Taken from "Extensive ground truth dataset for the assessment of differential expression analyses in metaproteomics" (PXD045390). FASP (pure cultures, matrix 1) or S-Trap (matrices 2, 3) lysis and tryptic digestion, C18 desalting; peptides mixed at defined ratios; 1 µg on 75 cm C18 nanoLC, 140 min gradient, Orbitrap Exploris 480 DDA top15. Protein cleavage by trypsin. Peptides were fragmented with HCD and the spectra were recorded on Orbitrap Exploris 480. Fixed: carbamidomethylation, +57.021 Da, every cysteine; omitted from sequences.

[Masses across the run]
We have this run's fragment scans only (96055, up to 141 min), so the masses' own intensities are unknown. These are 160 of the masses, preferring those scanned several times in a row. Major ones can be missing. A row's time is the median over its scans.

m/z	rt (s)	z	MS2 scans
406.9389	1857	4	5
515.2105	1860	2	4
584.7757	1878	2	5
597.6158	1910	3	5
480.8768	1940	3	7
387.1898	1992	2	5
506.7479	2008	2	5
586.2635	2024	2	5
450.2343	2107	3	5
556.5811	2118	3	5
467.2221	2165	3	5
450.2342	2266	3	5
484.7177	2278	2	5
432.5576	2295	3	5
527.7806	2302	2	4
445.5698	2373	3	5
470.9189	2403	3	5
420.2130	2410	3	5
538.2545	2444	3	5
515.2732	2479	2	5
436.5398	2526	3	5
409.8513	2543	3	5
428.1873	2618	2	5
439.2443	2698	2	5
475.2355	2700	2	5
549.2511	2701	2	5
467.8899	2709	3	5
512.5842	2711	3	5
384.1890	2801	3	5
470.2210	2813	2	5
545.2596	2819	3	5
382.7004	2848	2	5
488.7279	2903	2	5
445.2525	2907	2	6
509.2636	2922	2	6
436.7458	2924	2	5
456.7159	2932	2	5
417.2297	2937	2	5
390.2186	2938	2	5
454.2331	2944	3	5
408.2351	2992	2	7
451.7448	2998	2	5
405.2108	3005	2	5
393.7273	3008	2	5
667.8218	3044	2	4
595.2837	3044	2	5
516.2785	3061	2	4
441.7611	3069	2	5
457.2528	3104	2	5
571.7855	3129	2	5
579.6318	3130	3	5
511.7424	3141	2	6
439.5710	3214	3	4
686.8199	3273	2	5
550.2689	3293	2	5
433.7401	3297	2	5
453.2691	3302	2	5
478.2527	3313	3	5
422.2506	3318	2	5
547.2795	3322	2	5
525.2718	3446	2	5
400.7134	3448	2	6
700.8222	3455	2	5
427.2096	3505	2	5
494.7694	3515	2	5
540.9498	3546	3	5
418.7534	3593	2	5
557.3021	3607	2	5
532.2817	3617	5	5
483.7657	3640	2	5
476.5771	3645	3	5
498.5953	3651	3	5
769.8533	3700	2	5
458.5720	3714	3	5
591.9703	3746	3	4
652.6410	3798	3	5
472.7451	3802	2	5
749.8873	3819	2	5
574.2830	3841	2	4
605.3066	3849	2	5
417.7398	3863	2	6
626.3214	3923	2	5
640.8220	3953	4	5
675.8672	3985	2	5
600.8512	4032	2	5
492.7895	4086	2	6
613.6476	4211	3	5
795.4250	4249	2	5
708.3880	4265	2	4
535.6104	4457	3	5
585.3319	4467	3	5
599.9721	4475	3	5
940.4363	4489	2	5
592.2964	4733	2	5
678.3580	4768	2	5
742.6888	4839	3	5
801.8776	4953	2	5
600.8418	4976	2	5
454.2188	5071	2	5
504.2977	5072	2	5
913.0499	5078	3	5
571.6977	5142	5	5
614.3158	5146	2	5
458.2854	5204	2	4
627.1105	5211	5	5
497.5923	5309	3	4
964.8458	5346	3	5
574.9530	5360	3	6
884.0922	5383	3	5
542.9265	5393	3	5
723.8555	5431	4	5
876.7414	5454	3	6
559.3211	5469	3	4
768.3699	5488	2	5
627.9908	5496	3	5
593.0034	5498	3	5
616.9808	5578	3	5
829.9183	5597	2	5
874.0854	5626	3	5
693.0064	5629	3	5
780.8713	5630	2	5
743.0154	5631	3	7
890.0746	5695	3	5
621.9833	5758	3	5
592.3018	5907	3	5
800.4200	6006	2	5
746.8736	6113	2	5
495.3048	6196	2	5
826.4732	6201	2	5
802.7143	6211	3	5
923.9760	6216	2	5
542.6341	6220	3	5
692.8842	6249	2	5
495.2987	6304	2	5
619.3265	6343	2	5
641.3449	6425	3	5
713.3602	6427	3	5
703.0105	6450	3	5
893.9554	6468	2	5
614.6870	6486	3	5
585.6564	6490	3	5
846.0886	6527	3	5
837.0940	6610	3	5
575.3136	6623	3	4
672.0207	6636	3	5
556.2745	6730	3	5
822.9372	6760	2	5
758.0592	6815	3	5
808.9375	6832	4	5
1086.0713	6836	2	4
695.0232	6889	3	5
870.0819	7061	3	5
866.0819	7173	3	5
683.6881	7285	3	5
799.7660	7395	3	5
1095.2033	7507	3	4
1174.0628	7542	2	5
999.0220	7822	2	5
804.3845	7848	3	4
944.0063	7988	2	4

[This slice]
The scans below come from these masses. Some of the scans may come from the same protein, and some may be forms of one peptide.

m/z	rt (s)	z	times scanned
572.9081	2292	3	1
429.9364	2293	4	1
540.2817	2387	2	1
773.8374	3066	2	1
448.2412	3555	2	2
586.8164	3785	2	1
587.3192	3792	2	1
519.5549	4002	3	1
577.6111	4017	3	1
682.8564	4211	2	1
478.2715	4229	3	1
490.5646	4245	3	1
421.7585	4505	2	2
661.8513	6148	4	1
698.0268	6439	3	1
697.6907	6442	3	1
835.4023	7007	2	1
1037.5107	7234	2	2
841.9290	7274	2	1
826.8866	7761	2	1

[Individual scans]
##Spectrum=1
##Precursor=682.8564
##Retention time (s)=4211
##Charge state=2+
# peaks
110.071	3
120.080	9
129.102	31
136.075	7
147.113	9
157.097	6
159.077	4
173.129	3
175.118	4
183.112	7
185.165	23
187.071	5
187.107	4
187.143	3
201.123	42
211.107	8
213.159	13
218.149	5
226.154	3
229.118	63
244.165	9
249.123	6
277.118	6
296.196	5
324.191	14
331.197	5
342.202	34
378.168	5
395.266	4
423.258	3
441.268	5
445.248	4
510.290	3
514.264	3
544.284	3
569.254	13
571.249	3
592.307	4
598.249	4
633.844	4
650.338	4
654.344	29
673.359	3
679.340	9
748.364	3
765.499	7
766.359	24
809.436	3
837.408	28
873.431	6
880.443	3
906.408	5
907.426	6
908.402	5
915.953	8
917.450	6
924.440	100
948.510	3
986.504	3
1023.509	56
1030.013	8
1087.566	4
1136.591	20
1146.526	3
Interpreted peaks:
| m/z | ion |
|---|---|
| 147.113 | y(1) +K |
| 244.165 | y(2) +P |
| 331.197 | y(3) +S |
| 592.307 | y(5) +FN |
| 679.340 | y(6) +S |
| 837.408 | y(8) +AS |
| 924.440 | y(9) +S |
| 1023.509 | y(10) +V |
| 1136.591 | y(11) +I |
| 229.118 | b(2) +EV |
| 342.202 | b(3) +I |
| 441.268 | b(4) +V |
| 129.102 | y(1)-18 |
| 226.154 | y(2)-18 |
| 748.364 | y(7)-18 |
| 211.107 | b(2)-18 |
| 324.191 | b(3)-18 |
| 423.258 | b(4)-18 |
| 510.290 | b(5)-18 |
| 201.123 | a(2) |
| 159.077 | internal SA |
| 185.165 | internal VI-28 |
| 187.107 | internal VS |
| 213.159 | internal VI |
| 120.080 | immonium F |
Proposed sequence: EVIVSASSFNSPK
Estimated probability: 99%
Other contenders: none

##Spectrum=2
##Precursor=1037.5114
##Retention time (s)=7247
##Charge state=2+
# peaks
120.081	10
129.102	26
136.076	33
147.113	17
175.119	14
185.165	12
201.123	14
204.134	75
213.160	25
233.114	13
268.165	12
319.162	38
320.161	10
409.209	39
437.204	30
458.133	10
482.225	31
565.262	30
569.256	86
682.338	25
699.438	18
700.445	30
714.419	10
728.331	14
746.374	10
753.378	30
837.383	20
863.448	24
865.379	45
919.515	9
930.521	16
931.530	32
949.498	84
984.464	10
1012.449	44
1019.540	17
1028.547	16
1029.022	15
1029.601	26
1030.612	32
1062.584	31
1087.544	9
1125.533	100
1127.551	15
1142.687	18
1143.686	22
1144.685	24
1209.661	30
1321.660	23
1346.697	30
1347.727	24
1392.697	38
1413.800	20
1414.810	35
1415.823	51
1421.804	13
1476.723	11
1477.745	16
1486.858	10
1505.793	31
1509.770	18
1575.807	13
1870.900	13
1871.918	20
Interpreted peaks:
| m/z | ion |
|---|---|
| 147.113 | y(1) +K |
| 204.134 | y(2) +G |
| 319.162 | y(3) +D |
| 482.225 | y(4) +Y |
| 569.256 | y(5) +S |
| 682.338 | y(6) +I |
| 753.378 | y(7) +A |
| 949.498 | y(9) +PV |
| 1062.584 | y(10) +L |
| 1209.661 | y(11) +F |
| 1346.697 | y(12) +H |
| 1509.770 | y(13) +Y |
| 437.204 | b(4) |
| 565.262 | b(5) +Q |
| 728.331 | b(6) +Y |
| 865.379 | b(7) +H |
| 1012.449 | b(8) +F |
| 1125.533 | b(9) +L |
| 1321.660 | b(11) +PV |
| 1392.697 | b(12) +A |
| 1505.793 | b(13) +I |
| 1870.900 | b(16) +SYD |
| 129.102 | y(1)-18 |
| 409.209 | a(4) |
| 837.383 | a(7) |
| 984.464 | a(8) |
| 201.123 | internal IS |
| 268.165 | internal PVA |
| 120.081 | immonium F |
| 136.076 | immonium Y |
| 1871.918 | b(16)+i |
Proposed sequence: (pyro)-QPDIQYHFLPVAISYDGK
Estimated probability: 90%
Other contenders: none

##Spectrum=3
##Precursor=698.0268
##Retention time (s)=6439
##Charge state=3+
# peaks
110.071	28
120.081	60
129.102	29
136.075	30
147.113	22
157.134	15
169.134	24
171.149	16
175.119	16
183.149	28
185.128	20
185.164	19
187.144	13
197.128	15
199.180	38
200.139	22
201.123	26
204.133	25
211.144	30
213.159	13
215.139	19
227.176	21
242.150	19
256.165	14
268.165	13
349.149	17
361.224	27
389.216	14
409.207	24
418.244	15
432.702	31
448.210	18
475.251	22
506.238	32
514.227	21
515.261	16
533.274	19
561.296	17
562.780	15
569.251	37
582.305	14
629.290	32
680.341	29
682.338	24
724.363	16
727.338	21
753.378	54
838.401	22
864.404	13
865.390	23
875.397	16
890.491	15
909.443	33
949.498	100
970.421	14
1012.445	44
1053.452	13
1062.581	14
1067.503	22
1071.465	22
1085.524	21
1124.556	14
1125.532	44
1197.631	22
Interpreted peaks:
| m/z | ion |
|---|---|
| 147.113 | y(1) +K |
| 204.133 | y(2) +G |
| 569.251 | y(5) +SYD |
| 682.338 | y(6) +I |
| 753.378 | y(7) +A |
| 949.498 | y(9) +PV |
| 475.251 | y(9)^2 |
| 1062.581 | y(10) +L |
| 129.102 | y(1)-18 |
| 727.338 | b(6)-18 |
| 864.404 | b(7)-18 |
| 865.390 | b(7)-17 |
| 432.702 | b(7)-18^2 |
| 1012.445 | b(8)-17 |
| 506.238 | b(8)-18^2 |
| 1124.556 | b(9)-18 |
| 1125.532 | b(9)-17 |
| 562.780 | b(9)-18^2 |
| 157.134 | internal AI-28 |
| 169.134 | internal PV-28 |
| 183.149 | internal LP-28 |
| 185.128 | internal AI |
| 197.128 | internal PV |
| 201.123 | internal IS |
| 211.144 | internal LP |
| 242.150 | internal IQ |
| 268.165 | internal PVA |
| 110.071 | immonium H |
| 120.081 | immonium F |
| 136.075 | immonium Y |
Proposed sequence: QPDIQYHFLPVAISYDGK as its M+1 isotope
Estimated probability: 90%
Other contenders: none

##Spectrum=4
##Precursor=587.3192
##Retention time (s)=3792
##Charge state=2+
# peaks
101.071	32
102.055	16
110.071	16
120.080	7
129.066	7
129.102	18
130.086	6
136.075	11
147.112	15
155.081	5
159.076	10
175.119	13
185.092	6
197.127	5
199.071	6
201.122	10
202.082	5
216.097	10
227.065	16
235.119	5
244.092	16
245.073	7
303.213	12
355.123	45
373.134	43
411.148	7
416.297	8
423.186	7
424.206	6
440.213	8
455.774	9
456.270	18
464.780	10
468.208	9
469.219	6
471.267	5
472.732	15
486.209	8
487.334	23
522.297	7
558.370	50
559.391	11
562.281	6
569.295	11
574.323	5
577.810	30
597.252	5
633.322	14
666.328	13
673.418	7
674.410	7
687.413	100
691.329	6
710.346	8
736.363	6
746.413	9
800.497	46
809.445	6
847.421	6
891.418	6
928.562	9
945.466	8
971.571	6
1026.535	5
Interpreted peaks:
| m/z | ion |
|---|---|
| 147.112 | y(1) +K |
| 303.213 | y(2) +R |
| 487.334 | y(4) +LA |
| 558.370 | y(5) +A |
| 687.413 | y(6) +E |
| 800.497 | y(7) +L |
| 129.066 | b(2) +AG |
| 373.134 | b(4) +ED |
| 129.102 | y(1)-18 |
| 130.086 | y(1)-17 |
| 355.123 | b(4)-18 |
| 468.208 | b(5)-18 |
| 597.252 | b(6)-18 |
| 101.071 | a(2) |
| 577.810 | p-18^2 |
| 102.055 | immonium E |
Proposed sequence: AGEDLEALARK as its M+1 isotope
Estimated probability: 98%
Other contenders: none

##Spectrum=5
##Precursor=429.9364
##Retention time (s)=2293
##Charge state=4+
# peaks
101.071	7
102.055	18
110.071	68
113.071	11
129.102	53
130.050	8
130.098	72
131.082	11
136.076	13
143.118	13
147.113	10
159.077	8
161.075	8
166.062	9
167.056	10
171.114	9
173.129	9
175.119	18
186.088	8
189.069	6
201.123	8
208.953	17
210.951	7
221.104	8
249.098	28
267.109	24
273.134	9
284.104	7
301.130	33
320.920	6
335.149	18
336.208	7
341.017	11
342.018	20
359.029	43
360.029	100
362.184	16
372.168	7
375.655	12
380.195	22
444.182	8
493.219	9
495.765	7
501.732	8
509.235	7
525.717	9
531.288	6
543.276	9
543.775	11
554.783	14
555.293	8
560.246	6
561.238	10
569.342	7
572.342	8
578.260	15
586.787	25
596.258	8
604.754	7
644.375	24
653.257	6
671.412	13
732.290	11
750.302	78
Interpreted peaks:
| m/z | ion |
|---|---|
| 175.119 | y(1) +R |
| 335.149 | y(2) +C |
| 493.219 | y(4) +GT |
| 653.257 | y(5) +C |
| 750.302 | y(6) +P |
| 375.655 | y(6)^2 |
| 444.182 | y(7)^2 +H |
| 525.717 | y(8)^2 +Y |
| 561.238 | y(9)^2 +A |
| 604.754 | y(10)^2 +S |
| 267.109 | b(2) +EH |
| 380.195 | b(3) +L |
| 509.235 | b(4) +E |
| 732.290 | y(6)-18 |
| 249.098 | b(2)-18 |
| 362.184 | b(3)-18 |
| 578.260 | b(5)-18 |
| 102.055 | a(1) |
| 372.168 | internal AYH |
| 110.071 | immonium H |
| 136.076 | immonium Y |
Proposed sequence: EHLESAYHPCGTCR
Estimated probability: 99%
Other contenders: none

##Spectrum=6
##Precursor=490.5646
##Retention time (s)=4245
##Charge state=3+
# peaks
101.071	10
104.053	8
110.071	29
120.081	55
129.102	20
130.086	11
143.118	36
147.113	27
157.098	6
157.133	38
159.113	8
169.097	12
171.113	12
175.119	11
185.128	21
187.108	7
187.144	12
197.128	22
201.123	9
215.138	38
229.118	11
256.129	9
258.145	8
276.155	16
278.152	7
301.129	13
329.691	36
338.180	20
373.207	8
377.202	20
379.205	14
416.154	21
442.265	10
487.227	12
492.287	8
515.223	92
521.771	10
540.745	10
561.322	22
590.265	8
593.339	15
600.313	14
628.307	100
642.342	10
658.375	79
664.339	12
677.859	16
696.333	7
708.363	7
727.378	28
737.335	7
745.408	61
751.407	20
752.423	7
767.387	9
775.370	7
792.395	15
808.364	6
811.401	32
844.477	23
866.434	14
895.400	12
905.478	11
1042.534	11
Interpreted peaks:
| m/z | ion |
|---|---|
| 175.119 | y(1) +R |
| 338.180 | y(2) +Y |
| 590.265 | y(4) +HD |
| 737.335 | y(5) +F |
| 808.364 | y(6) +A |
| 895.400 | y(7) +S |
| 540.745 | y(9)^2 +GQ |
| 215.138 | a(2) |
| 101.071 | immonium Q |
| 110.071 | immonium H |
| 120.081 | immonium F |
Proposed sequence: EIFGQSAFHDYR
Estimated probability: 99%
Other contenders: none
Probably mixed in: HYDVIVSPAITEK (3+, m/z 491.26): y(1) 147.113, y(2) 276.155, b(2) 301.129, y(3) 377.202, b(3) 416.154, b(4) 515.223, y(5) 561.322, b(5) 628.307, y(6) 658.375, b(6) 727.378, y(7) 745.408, y(8) 844.477

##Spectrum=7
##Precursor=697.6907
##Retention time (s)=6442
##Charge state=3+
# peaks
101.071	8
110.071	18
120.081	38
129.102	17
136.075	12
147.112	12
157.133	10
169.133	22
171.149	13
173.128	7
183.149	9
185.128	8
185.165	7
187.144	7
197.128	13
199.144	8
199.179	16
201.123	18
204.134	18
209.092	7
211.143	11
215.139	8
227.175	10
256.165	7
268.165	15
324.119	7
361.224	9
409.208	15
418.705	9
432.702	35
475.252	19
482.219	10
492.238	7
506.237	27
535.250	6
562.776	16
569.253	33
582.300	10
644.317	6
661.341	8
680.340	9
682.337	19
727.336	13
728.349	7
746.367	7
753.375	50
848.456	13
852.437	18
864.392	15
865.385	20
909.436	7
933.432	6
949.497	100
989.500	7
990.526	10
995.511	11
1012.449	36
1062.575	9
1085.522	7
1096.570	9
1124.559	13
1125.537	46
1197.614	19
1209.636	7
Compared with scan 2, the neutral mass is about 17.04 Da heavier. Recurring here: scan 2's y(2), y(4), y(5), y(6), y(7), y(9), y(10) and y(11).
Interpreted peaks:
| m/z | ion |
|---|---|
| 147.112 | y(1) +K |
| 204.134 | y(2) +G |
| 482.219 | y(4) +YD |
| 569.253 | y(5) +S |
| 682.337 | y(6) +I |
| 753.375 | y(7) +A |
| 852.437 | y(8) +V |
| 949.497 | y(9) +P |
| 475.252 | y(9)^2 |
| 1062.575 | y(10) +L |
| 1209.636 | y(11) +F |
| 129.102 | y(1)-18 |
| 209.092 | b(2)-17 |
| 324.119 | b(3)-17 |
| 727.336 | b(6)-18 |
| 864.392 | b(7)-18 |
| 865.385 | b(7)-17 |
| 432.702 | b(7)-18^2 |
| 1012.449 | b(8)-17 |
| 506.237 | b(8)-18^2 |
| 1124.559 | b(9)-18 |
| 1125.537 | b(9)-17 |
| 562.776 | b(9)-18^2 |
| 661.341 | b(11)-17^2 |
| 101.071 | a(1) |
| 157.133 | internal AI-28 |
| 169.133 | internal PV-28 |
| 173.128 | internal IS-28 |
| 183.149 | internal LP-28 |
| 185.128 | internal AI |
| 197.128 | internal PV |
| 201.123 | internal IS |
| 211.143 | internal LP |
| 268.165 | internal PVA |
| 110.071 | immonium H |
| 120.081 | immonium F |
| 136.075 | immonium Y |
Proposed sequence: QPDIQYHFLPVAISYDGK
Estimated probability: 99%
Other contenders: none
Probably mixed in: VVTTFTVIADMAK (2+, m/z 698.38): b(2) 199.144, y(5) 535.250, y(8) 848.456, y(10) 1096.570, y(11) 1197.614

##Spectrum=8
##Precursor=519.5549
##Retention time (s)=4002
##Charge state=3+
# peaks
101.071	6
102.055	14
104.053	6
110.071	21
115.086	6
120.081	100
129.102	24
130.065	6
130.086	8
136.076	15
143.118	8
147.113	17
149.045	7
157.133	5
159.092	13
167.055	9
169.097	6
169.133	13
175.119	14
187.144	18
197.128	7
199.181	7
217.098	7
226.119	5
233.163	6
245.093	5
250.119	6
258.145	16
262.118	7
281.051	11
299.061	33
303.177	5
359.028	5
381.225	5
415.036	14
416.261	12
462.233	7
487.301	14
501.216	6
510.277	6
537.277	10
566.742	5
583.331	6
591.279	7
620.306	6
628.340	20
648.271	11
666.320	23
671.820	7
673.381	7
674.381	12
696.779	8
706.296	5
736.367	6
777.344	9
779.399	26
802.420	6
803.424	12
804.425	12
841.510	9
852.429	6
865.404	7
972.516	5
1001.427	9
Interpreted peaks:
| m/z | ion |
|---|---|
| 147.113 | y(1) +K |
| 462.233 | y(3) +WE |
| 706.296 | y(5) +ED |
| 777.344 | y(6) +A |
| 1001.427 | y(8) +SH |
| 501.216 | y(8)^2 |
| 566.742 | y(9)^2 +M |
| 648.271 | y(10)^2 +Y |
| 262.118 | b(2) +FN |
| 129.102 | y(1)-18 |
| 130.086 | y(1)-17 |
| 258.145 | y(2)-18 |
| 245.093 | b(2)-17 |
| 696.779 | b(11)-18^2 |
| 102.055 | immonium E |
| 104.053 | immonium M |
| 110.071 | immonium H |
| 120.081 | immonium F |
| 136.076 | immonium Y |
| 159.092 | immonium W |
Proposed sequence: FNYMSHAEDWEK
Estimated probability: 99%
Other contenders: none

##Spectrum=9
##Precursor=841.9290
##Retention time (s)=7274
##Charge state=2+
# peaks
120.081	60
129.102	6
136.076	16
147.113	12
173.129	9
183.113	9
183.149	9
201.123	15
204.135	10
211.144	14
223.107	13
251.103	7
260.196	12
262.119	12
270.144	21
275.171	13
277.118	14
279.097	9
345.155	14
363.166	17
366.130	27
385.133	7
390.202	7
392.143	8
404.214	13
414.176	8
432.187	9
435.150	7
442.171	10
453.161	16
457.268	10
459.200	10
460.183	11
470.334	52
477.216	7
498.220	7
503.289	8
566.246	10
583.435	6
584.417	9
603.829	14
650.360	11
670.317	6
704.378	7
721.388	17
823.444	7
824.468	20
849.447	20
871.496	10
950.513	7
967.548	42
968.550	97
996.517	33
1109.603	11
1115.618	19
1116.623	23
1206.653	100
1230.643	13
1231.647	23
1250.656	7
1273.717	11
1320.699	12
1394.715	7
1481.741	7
Interpreted peaks:
| m/z | ion |
|---|---|
| 147.113 | y(1) +K |
| 204.135 | y(2) +G |
| 275.171 | y(3) +A |
| 404.214 | y(4) +E |
| 721.388 | y(7) +AFV |
| 849.447 | y(8) +Q |
| 996.517 | y(9) +F |
| 1109.603 | y(10) +L |
| 1206.653 | y(11) +P |
| 603.829 | y(11)^2 |
| 1320.699 | y(12) +N |
| 262.119 | b(3) +GGF |
| 363.166 | b(4) +T |
| 129.102 | y(1)-18 |
| 345.155 | b(4)-18 |
| 459.200 | b(5)-18 |
| 460.183 | b(5)-17 |
| 670.317 | b(7)-17 |
| 704.378 | internal PLFQAF |
| 120.081 | immonium F |
Proposed sequence: GGFTNPLFQAFVEAGK
Estimated probability: 99%
Other contenders: none

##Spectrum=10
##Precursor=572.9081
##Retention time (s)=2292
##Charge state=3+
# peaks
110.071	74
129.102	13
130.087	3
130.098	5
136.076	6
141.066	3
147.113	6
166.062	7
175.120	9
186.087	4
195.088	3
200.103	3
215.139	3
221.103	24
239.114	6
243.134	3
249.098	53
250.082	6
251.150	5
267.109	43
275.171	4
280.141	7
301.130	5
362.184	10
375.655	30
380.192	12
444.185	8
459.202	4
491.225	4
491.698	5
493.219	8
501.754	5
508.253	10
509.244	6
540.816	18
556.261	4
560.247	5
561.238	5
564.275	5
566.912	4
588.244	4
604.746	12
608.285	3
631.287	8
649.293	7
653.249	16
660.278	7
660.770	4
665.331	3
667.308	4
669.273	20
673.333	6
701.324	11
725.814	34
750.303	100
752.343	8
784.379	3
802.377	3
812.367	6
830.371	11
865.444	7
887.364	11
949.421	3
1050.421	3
Same neutral mass as scan 5, at another charge and at about the same time. The peaks in common include scan 5's y(1), y(4), y(5), y(6), y(6)^2, y(7)^2, y(9)^2 and y(10)^2.
Interpreted peaks:
| m/z | ion |
|---|---|
| 175.120 | y(1) +R |
| 493.219 | y(4) +GTC |
| 653.249 | y(5) +C |
| 750.303 | y(6) +P |
| 375.655 | y(6)^2 |
| 887.364 | y(7) +H |
| 444.185 | y(7)^2 |
| 1050.421 | y(8) +Y |
| 561.238 | y(9)^2 +A |
| 604.746 | y(10)^2 +S |
| 669.273 | y(11)^2 +E |
| 725.814 | y(12)^2 +L |
| 267.109 | b(2) +EH |
| 380.192 | b(3) +L |
| 667.308 | b(6) +ESA |
| 830.371 | b(7) +Y |
| 249.098 | b(2)-18 |
| 362.184 | b(3)-18 |
| 491.225 | b(4)-18 |
| 649.293 | b(6)-18 |
| 812.367 | b(7)-18 |
| 949.421 | b(8)-18 |
| 239.114 | a(2) |
| 802.377 | a(7) |
| 566.912 | p-18^3 |
| 215.139 | internal LE-28 |
| 243.134 | internal LE |
| 251.150 | internal HL |
| 301.130 | internal YH |
| 459.202 | internal SAYH |
| 110.071 | immonium H |
| 136.076 | immonium Y |
Proposed sequence: EHLESAYHPCGTCR
Estimated probability: 90%
Other contenders: none

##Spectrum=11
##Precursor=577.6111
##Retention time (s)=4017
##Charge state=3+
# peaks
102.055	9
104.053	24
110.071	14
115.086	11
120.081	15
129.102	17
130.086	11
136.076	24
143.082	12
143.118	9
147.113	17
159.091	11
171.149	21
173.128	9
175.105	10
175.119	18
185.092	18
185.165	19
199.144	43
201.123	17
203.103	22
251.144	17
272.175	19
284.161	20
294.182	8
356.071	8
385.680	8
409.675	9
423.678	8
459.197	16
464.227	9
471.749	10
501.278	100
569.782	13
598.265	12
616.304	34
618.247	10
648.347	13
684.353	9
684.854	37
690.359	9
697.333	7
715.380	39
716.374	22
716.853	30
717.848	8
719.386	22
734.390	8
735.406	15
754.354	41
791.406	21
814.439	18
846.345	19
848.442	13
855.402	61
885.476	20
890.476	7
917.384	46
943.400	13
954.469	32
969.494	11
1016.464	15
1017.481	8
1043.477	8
Interpreted peaks:
| m/z | ion |
|---|---|
| 175.119 | y(1) +R |
| 501.278 | y(4) +PQT |
| 251.144 | y(4)^2 |
| 616.304 | y(5) +D |
| 715.380 | y(6) +V |
| 814.439 | y(7) +V |
| 885.476 | y(8) +A |
| 618.247 | b(6) |
| 846.345 | b(8) +PM |
| 423.678 | b(8)^2 |
| 917.384 | b(9) +A |
| 459.197 | b(9)^2 |
| 1016.464 | b(10) +V |
| 104.053 | immonium M |
Proposed sequence: MGAKDDPMAVVDPQTR
Estimated probability: 90%
Other contenders: none

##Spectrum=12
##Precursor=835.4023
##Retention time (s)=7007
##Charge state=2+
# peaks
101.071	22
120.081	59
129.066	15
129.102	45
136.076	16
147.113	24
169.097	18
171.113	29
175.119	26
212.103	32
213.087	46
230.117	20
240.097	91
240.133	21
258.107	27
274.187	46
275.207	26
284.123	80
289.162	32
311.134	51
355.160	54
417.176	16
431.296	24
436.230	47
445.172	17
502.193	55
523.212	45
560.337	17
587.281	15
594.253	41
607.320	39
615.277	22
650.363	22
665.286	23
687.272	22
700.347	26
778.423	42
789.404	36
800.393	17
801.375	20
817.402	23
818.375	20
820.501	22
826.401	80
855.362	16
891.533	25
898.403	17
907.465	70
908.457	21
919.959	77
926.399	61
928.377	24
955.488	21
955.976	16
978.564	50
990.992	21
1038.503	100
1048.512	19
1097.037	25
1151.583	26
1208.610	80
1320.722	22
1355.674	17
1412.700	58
Interpreted peaks:
| m/z | ion |
|---|---|
| 175.119 | y(1) +R |
| 289.162 | y(3) +GG |
| 436.230 | y(4) +F |
| 650.363 | y(6) +TI |
| 778.423 | y(7) +Q |
| 907.465 | y(8) +E |
| 1038.503 | y(9) +M |
| 1151.583 | y(10) +L |
| 1208.610 | y(11) +G |
| 1355.674 | y(12) +F |
| 1412.700 | y(13) +G |
| 258.107 | b(2) +QE |
| 240.097 | b(2)-18 |
| 445.172 | b(4)-17 |
| 502.193 | b(5)-17 |
| 615.277 | b(6)-17 |
| 101.071 | a(1) |
| 230.117 | a(2) |
| 826.401 | p-18^2 |
| 171.113 | internal GL |
| 120.081 | immonium F |
Proposed sequence: QEGFGLMEQTIFGGR
Estimated probability: 99%
Other contenders: none

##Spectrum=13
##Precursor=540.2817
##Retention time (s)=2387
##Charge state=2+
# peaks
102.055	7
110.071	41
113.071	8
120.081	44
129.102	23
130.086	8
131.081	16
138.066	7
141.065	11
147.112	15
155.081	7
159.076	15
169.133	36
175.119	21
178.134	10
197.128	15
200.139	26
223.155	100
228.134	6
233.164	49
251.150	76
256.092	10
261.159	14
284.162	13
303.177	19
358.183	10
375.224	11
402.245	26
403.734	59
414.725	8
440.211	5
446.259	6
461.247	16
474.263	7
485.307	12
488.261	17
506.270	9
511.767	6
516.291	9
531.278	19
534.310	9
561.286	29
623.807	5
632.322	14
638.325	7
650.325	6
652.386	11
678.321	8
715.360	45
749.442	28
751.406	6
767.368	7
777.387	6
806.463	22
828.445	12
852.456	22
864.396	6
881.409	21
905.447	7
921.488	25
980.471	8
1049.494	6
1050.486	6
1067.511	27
Interpreted peaks:
| m/z | ion |
|---|---|
| 175.119 | y(1) +R |
| 303.177 | y(2) +Q |
| 402.245 | y(3) +V |
| 652.386 | y(5) +LH |
| 749.442 | y(6) +P |
| 375.224 | y(6)^2 |
| 806.463 | y(7) +G |
| 403.734 | y(7)^2 |
| 921.488 | y(8) +D |
| 461.247 | y(8)^2 |
| 511.767 | y(9)^2 +T |
| 159.076 | b(2) +GT |
| 678.321 | b(7) |
| 777.387 | b(8) +V |
| 905.447 | b(9) +Q |
| 141.065 | b(2)-18 |
| 256.092 | b(3)-18 |
| 131.081 | a(2) |
| 650.325 | a(7) |
| 531.278 | p-18^2 |
| 110.071 | immonium H |
Proposed sequence: GTDGPLHVQR
Estimated probability: 99%
Other contenders: none

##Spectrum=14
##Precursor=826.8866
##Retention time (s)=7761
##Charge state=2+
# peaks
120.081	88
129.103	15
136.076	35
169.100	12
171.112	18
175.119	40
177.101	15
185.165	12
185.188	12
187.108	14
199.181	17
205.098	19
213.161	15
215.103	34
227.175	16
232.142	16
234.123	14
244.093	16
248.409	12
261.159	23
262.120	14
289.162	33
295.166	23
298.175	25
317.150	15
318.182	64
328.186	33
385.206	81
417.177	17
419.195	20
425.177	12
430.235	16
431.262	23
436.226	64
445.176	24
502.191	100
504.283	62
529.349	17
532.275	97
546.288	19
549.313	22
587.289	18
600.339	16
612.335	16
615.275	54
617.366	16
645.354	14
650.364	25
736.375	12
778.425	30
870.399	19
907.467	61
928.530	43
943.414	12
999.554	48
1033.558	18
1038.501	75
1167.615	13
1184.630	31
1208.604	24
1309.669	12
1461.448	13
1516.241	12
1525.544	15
Compared with scan 12, this peptide measures about 17.03 Da lighter. Recurring here: scan 12's y(1), y(3), y(4), y(6), y(7), y(8), y(9) and y(11).
Interpreted peaks:
| m/z | ion |
|---|---|
| 175.119 | y(1) +R |
| 232.142 | y(2) +G |
| 289.162 | y(3) +G |
| 436.226 | y(4) +F |
| 549.313 | y(5) +I |
| 650.364 | y(6) +T |
| 778.425 | y(7) +Q |
| 907.467 | y(8) +E |
| 1038.501 | y(9) +M |
| 1208.604 | y(11) +GL |
| 445.176 | b(4) |
| 502.191 | b(5) +G |
| 615.275 | b(6) +L |
| 417.177 | a(4) |
| 262.120 | internal GFG |
| 318.182 | internal FGL |
| 120.081 | immonium F |
Proposed sequence: (pyro)-QEGFGLMEQTIFGGR
Estimated probability: 99%
Other contenders: none

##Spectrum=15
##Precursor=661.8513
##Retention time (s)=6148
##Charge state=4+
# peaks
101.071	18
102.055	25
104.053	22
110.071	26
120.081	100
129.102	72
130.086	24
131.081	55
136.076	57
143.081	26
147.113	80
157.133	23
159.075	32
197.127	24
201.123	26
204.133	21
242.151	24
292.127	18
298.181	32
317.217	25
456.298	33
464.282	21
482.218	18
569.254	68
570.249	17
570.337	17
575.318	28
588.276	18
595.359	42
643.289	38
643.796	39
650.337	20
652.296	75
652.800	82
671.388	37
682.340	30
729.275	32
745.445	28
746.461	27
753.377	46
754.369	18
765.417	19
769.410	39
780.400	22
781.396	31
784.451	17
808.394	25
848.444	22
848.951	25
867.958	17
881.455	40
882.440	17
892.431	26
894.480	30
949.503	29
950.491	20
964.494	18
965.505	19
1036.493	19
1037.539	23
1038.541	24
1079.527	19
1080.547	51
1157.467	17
Against scan 7, the neutral mass is about 553.33 Da heavier. Recurring here: scan 7's y(1), y(2), y(4), y(5), y(6), y(7) and y(9).
Interpreted peaks:
| m/z | ion |
|---|---|
| 147.113 | y(1) +K |
| 204.133 | y(2) +G |
| 482.218 | y(4) +YD |
| 569.254 | y(5) +S |
| 682.340 | y(6) +I |
| 753.377 | y(7) +A |
| 949.503 | y(9) +PV |
| 159.075 | b(2) +SA |
| 848.444 | b(15)^2 |
| 129.102 | y(1)-18 |
| 130.086 | y(1)-17 |
| 131.081 | a(2) |
| 101.071 | immonium Q |
| 110.071 | immonium H |
| 120.081 | immonium F |
| 136.076 | immonium Y |
| 848.951 | b(15)^2+i |
Proposed sequence: SAPGLKQPDIQYHFLPVAISYDGK
Estimated probability: 90%
Other contenders: none

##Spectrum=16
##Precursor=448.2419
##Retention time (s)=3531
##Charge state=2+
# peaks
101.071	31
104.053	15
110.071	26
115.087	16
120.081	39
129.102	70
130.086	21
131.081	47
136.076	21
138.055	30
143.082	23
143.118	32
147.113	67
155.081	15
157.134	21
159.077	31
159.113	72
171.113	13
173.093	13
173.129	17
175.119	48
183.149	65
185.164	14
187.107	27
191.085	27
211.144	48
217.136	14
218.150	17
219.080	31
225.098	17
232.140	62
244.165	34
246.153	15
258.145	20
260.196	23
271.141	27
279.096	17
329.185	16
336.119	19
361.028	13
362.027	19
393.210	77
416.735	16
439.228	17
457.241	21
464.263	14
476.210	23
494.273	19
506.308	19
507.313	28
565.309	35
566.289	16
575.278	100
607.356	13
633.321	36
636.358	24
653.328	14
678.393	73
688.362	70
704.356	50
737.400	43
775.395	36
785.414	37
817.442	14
Interpreted peaks: nothing assigned
Proposed sequence: no reliable match
Part of the spectrum fits: SVAAQIAAGNSDIK (3+, m/z 448.91): y(1) 147.113, b(2) 187.107, b(3) 258.145, y(2) 260.196, b(4) 329.185, b(5) 457.241, y(6) 633.321, y(7) 704.356, y(8) 775.395

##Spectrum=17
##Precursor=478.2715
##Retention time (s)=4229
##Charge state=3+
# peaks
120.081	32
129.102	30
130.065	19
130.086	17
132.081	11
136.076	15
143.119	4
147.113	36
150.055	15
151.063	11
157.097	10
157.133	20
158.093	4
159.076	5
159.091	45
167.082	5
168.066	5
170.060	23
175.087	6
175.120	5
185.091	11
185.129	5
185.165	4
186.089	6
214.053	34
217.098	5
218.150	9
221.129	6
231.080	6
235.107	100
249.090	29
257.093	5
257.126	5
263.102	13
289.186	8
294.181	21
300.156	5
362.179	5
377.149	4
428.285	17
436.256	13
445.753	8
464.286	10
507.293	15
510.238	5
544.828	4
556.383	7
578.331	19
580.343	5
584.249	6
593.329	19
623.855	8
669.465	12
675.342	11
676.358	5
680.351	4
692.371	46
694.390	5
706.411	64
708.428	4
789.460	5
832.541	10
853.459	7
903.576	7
Interpreted peaks:
| m/z | ion |
|---|---|
| 147.113 | y(1) +K |
| 428.285 | y(4) +PAL |
| 556.383 | y(5) +K |
| 669.465 | y(6) +L |
| 832.541 | y(7) +Y |
| 903.576 | y(8) +A |
| 544.828 | y(10)^2 +AN |
| 580.343 | y(11)^2 +A |
| 623.855 | y(12)^2 +S |
| 129.102 | y(1)-18 |
| 130.086 | y(1)-17 |
| 584.249 | b(6)-17 |
| 257.126 | internal AAN |
| 136.076 | immonium Y |
| 159.091 | immonium W |
Proposed sequence: WSAANAYLKPALK
Estimated probability: 99%
Other contenders: none
Probably mixed in: DFNAAFAAK (2+, m/z 477.74): y(2) 218.150, b(2) 263.102, y(3) 289.186, y(4) 436.256, y(5) 507.293, y(6) 578.331, y(7) 692.371

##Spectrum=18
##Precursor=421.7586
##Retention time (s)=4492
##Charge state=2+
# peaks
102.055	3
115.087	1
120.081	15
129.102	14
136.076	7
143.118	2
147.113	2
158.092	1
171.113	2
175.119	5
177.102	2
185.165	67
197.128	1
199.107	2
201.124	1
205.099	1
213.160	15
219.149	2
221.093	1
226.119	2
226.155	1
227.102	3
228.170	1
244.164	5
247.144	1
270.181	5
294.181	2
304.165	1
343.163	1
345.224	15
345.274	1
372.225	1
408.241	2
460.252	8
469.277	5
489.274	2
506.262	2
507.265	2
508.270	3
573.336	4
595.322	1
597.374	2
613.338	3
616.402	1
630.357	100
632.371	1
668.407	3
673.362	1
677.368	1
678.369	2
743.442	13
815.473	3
Interpreted peaks:
| m/z | ion |
|---|---|
| 175.119 | y(1) +R |
| 345.224 | y(3) +GL |
| 460.252 | y(4) +D |
| 573.336 | y(5) +I |
| 630.357 | y(6) +G |
| 743.442 | y(7) +I |
| 372.225 | y(7)^2 |
| 213.160 | b(2) +VI |
| 270.181 | b(3) +G |
| 158.092 | y(1)-17 |
| 185.165 | a(2) |
| 143.118 | internal IG-28 |
| 171.113 | internal IG |
| 343.163 | internal GIDG |
Proposed sequence: VIGIDGLR
Estimated probability: 90%
Other contenders: none
Probably mixed in: VKLPEGFVFAKPQPK (4+, m/z 422.00): y(1) 147.113, b(2) 228.170, y(2) 244.164, y(4) 469.277, y(5) 597.374, y(6) 668.407, y(7) 815.473

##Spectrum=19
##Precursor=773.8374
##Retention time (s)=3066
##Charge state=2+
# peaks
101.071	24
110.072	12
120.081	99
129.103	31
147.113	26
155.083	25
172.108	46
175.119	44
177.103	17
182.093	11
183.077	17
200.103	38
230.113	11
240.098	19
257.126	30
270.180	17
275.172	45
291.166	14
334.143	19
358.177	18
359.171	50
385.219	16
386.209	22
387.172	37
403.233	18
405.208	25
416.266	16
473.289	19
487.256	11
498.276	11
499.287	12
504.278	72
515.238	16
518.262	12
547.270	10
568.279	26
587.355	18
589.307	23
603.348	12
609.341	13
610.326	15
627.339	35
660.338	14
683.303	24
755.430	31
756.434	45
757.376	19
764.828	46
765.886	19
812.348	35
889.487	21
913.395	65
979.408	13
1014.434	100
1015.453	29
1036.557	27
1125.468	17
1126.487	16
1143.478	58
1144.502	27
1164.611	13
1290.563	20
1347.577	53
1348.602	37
Interpreted peaks:
| m/z | ion |
|---|---|
| 147.113 | y(1) +K |
| 291.166 | y(3) +GS |
| 405.208 | y(4) +N |
| 568.279 | y(5) +Y |
| 683.303 | y(6) +D |
| 812.348 | y(7) +E |
| 913.395 | y(8) +T |
| 1014.434 | y(9) +T |
| 1143.478 | y(10) +E |
| 1290.563 | y(11) +F |
| 1347.577 | y(12) +G |
| 200.103 | b(2) +QA |
| 257.126 | b(3) +G |
| 979.408 | b(9) |
| 129.103 | y(1)-18 |
| 1125.468 | y(10)-18 |
| 182.093 | b(2)-18 |
| 183.077 | b(2)-17 |
| 240.098 | b(3)-17 |
| 387.172 | b(4)-17 |
| 101.071 | a(1) |
| 172.108 | a(2) |
| 764.828 | p-18^2 |
| 334.143 | internal GFE |
| 120.081 | immonium F |
Proposed sequence: QAGFETTEDYNGSK
Estimated probability: 99%
Other contenders: none

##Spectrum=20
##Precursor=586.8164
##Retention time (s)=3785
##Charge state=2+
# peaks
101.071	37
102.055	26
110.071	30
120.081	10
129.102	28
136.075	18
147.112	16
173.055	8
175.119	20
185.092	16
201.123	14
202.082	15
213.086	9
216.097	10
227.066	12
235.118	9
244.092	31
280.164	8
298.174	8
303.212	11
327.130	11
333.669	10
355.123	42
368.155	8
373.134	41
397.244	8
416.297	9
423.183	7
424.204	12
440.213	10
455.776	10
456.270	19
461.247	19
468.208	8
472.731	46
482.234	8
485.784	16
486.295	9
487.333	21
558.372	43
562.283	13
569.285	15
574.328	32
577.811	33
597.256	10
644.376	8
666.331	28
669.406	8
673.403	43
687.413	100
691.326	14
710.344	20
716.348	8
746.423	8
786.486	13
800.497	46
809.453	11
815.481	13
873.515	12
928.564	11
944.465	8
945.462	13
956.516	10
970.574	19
Interpreted peaks:
| m/z | ion |
|---|---|
| 147.112 | y(1) +K |
| 303.212 | y(2) +R |
| 487.333 | y(4) +LA |
| 558.372 | y(5) +A |
| 687.413 | y(6) +E |
| 800.497 | y(7) +L |
| 373.134 | b(4) |
| 129.102 | y(1)-18 |
| 669.406 | y(6)-18 |
| 355.123 | b(4)-18 |
| 468.208 | b(5)-18 |
| 597.256 | b(6)-18 |
| 101.071 | a(2) |
| 577.811 | p-18^2 |
| 102.055 | immonium E |
Proposed sequence: AGEDLEALARK
Estimated probability: 98%
Other contenders: none
Probably mixed in: SNPSIVIASAGR (2+, m/z 586.33): y(1) 175.119, b(2) 202.082, y(5) 461.247, y(6) 574.328, y(8) 786.486, y(9) 873.515

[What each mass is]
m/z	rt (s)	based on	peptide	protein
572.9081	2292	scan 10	EHLESAYHPCGTCR	betA
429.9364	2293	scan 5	EHLESAYHPCGTCR	betA
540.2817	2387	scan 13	GTDGPLHVQR	betA
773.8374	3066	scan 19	QAGFETTEDYNGSK	betA
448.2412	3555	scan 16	not assigned	-
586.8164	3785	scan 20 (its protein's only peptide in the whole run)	AGEDLEALARK	Neutral trehalase (A0A1B1CH16) (rests on one peptide)
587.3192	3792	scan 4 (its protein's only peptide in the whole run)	AGEDLEALARK as its M+1 isotope	Neutral trehalase (A0A1B1CH16) (rests on one peptide)
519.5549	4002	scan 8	FNYMSHAEDWEK	betA
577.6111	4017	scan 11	MGAKDDPMAVVDPQTR	betA
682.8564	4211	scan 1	EVIVSASSFNSPK	betA
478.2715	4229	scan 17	WSAANAYLKPALK	betA
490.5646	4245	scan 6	EIFGQSAFHDYR	betA
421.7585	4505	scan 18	VIGIDGLR	betA
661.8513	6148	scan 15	SAPGLKQPDIQYHFLPVAISYDGK	betA
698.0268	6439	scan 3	QPDIQYHFLPVAISYDGK as its M+1 isotope	betA
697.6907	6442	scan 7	QPDIQYHFLPVAISYDGK	betA
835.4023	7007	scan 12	QEGFGLMEQTIFGGR	betA
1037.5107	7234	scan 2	(pyro)-QPDIQYHFLPVAISYDGK	betA
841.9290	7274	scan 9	GGFTNPLFQAFVEAGK	betA
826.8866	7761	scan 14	(pyro)-QEGFGLMEQTIFGGR	betA

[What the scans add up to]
- Scans 1, 2, 3, 5, 6, 7, 8, 9, 10, 11, 12, 13, 14, 15, 17, 18 and 19: 13 peptides of Oxygen-dependent choline dehydrogenase (betA, Q1MJU4, Rhizobium johnstonii). These scans cover residues 137-191, 193-205, 245-257, 343-366, 404-415, 425-436 and 458-495 of its 549 residues.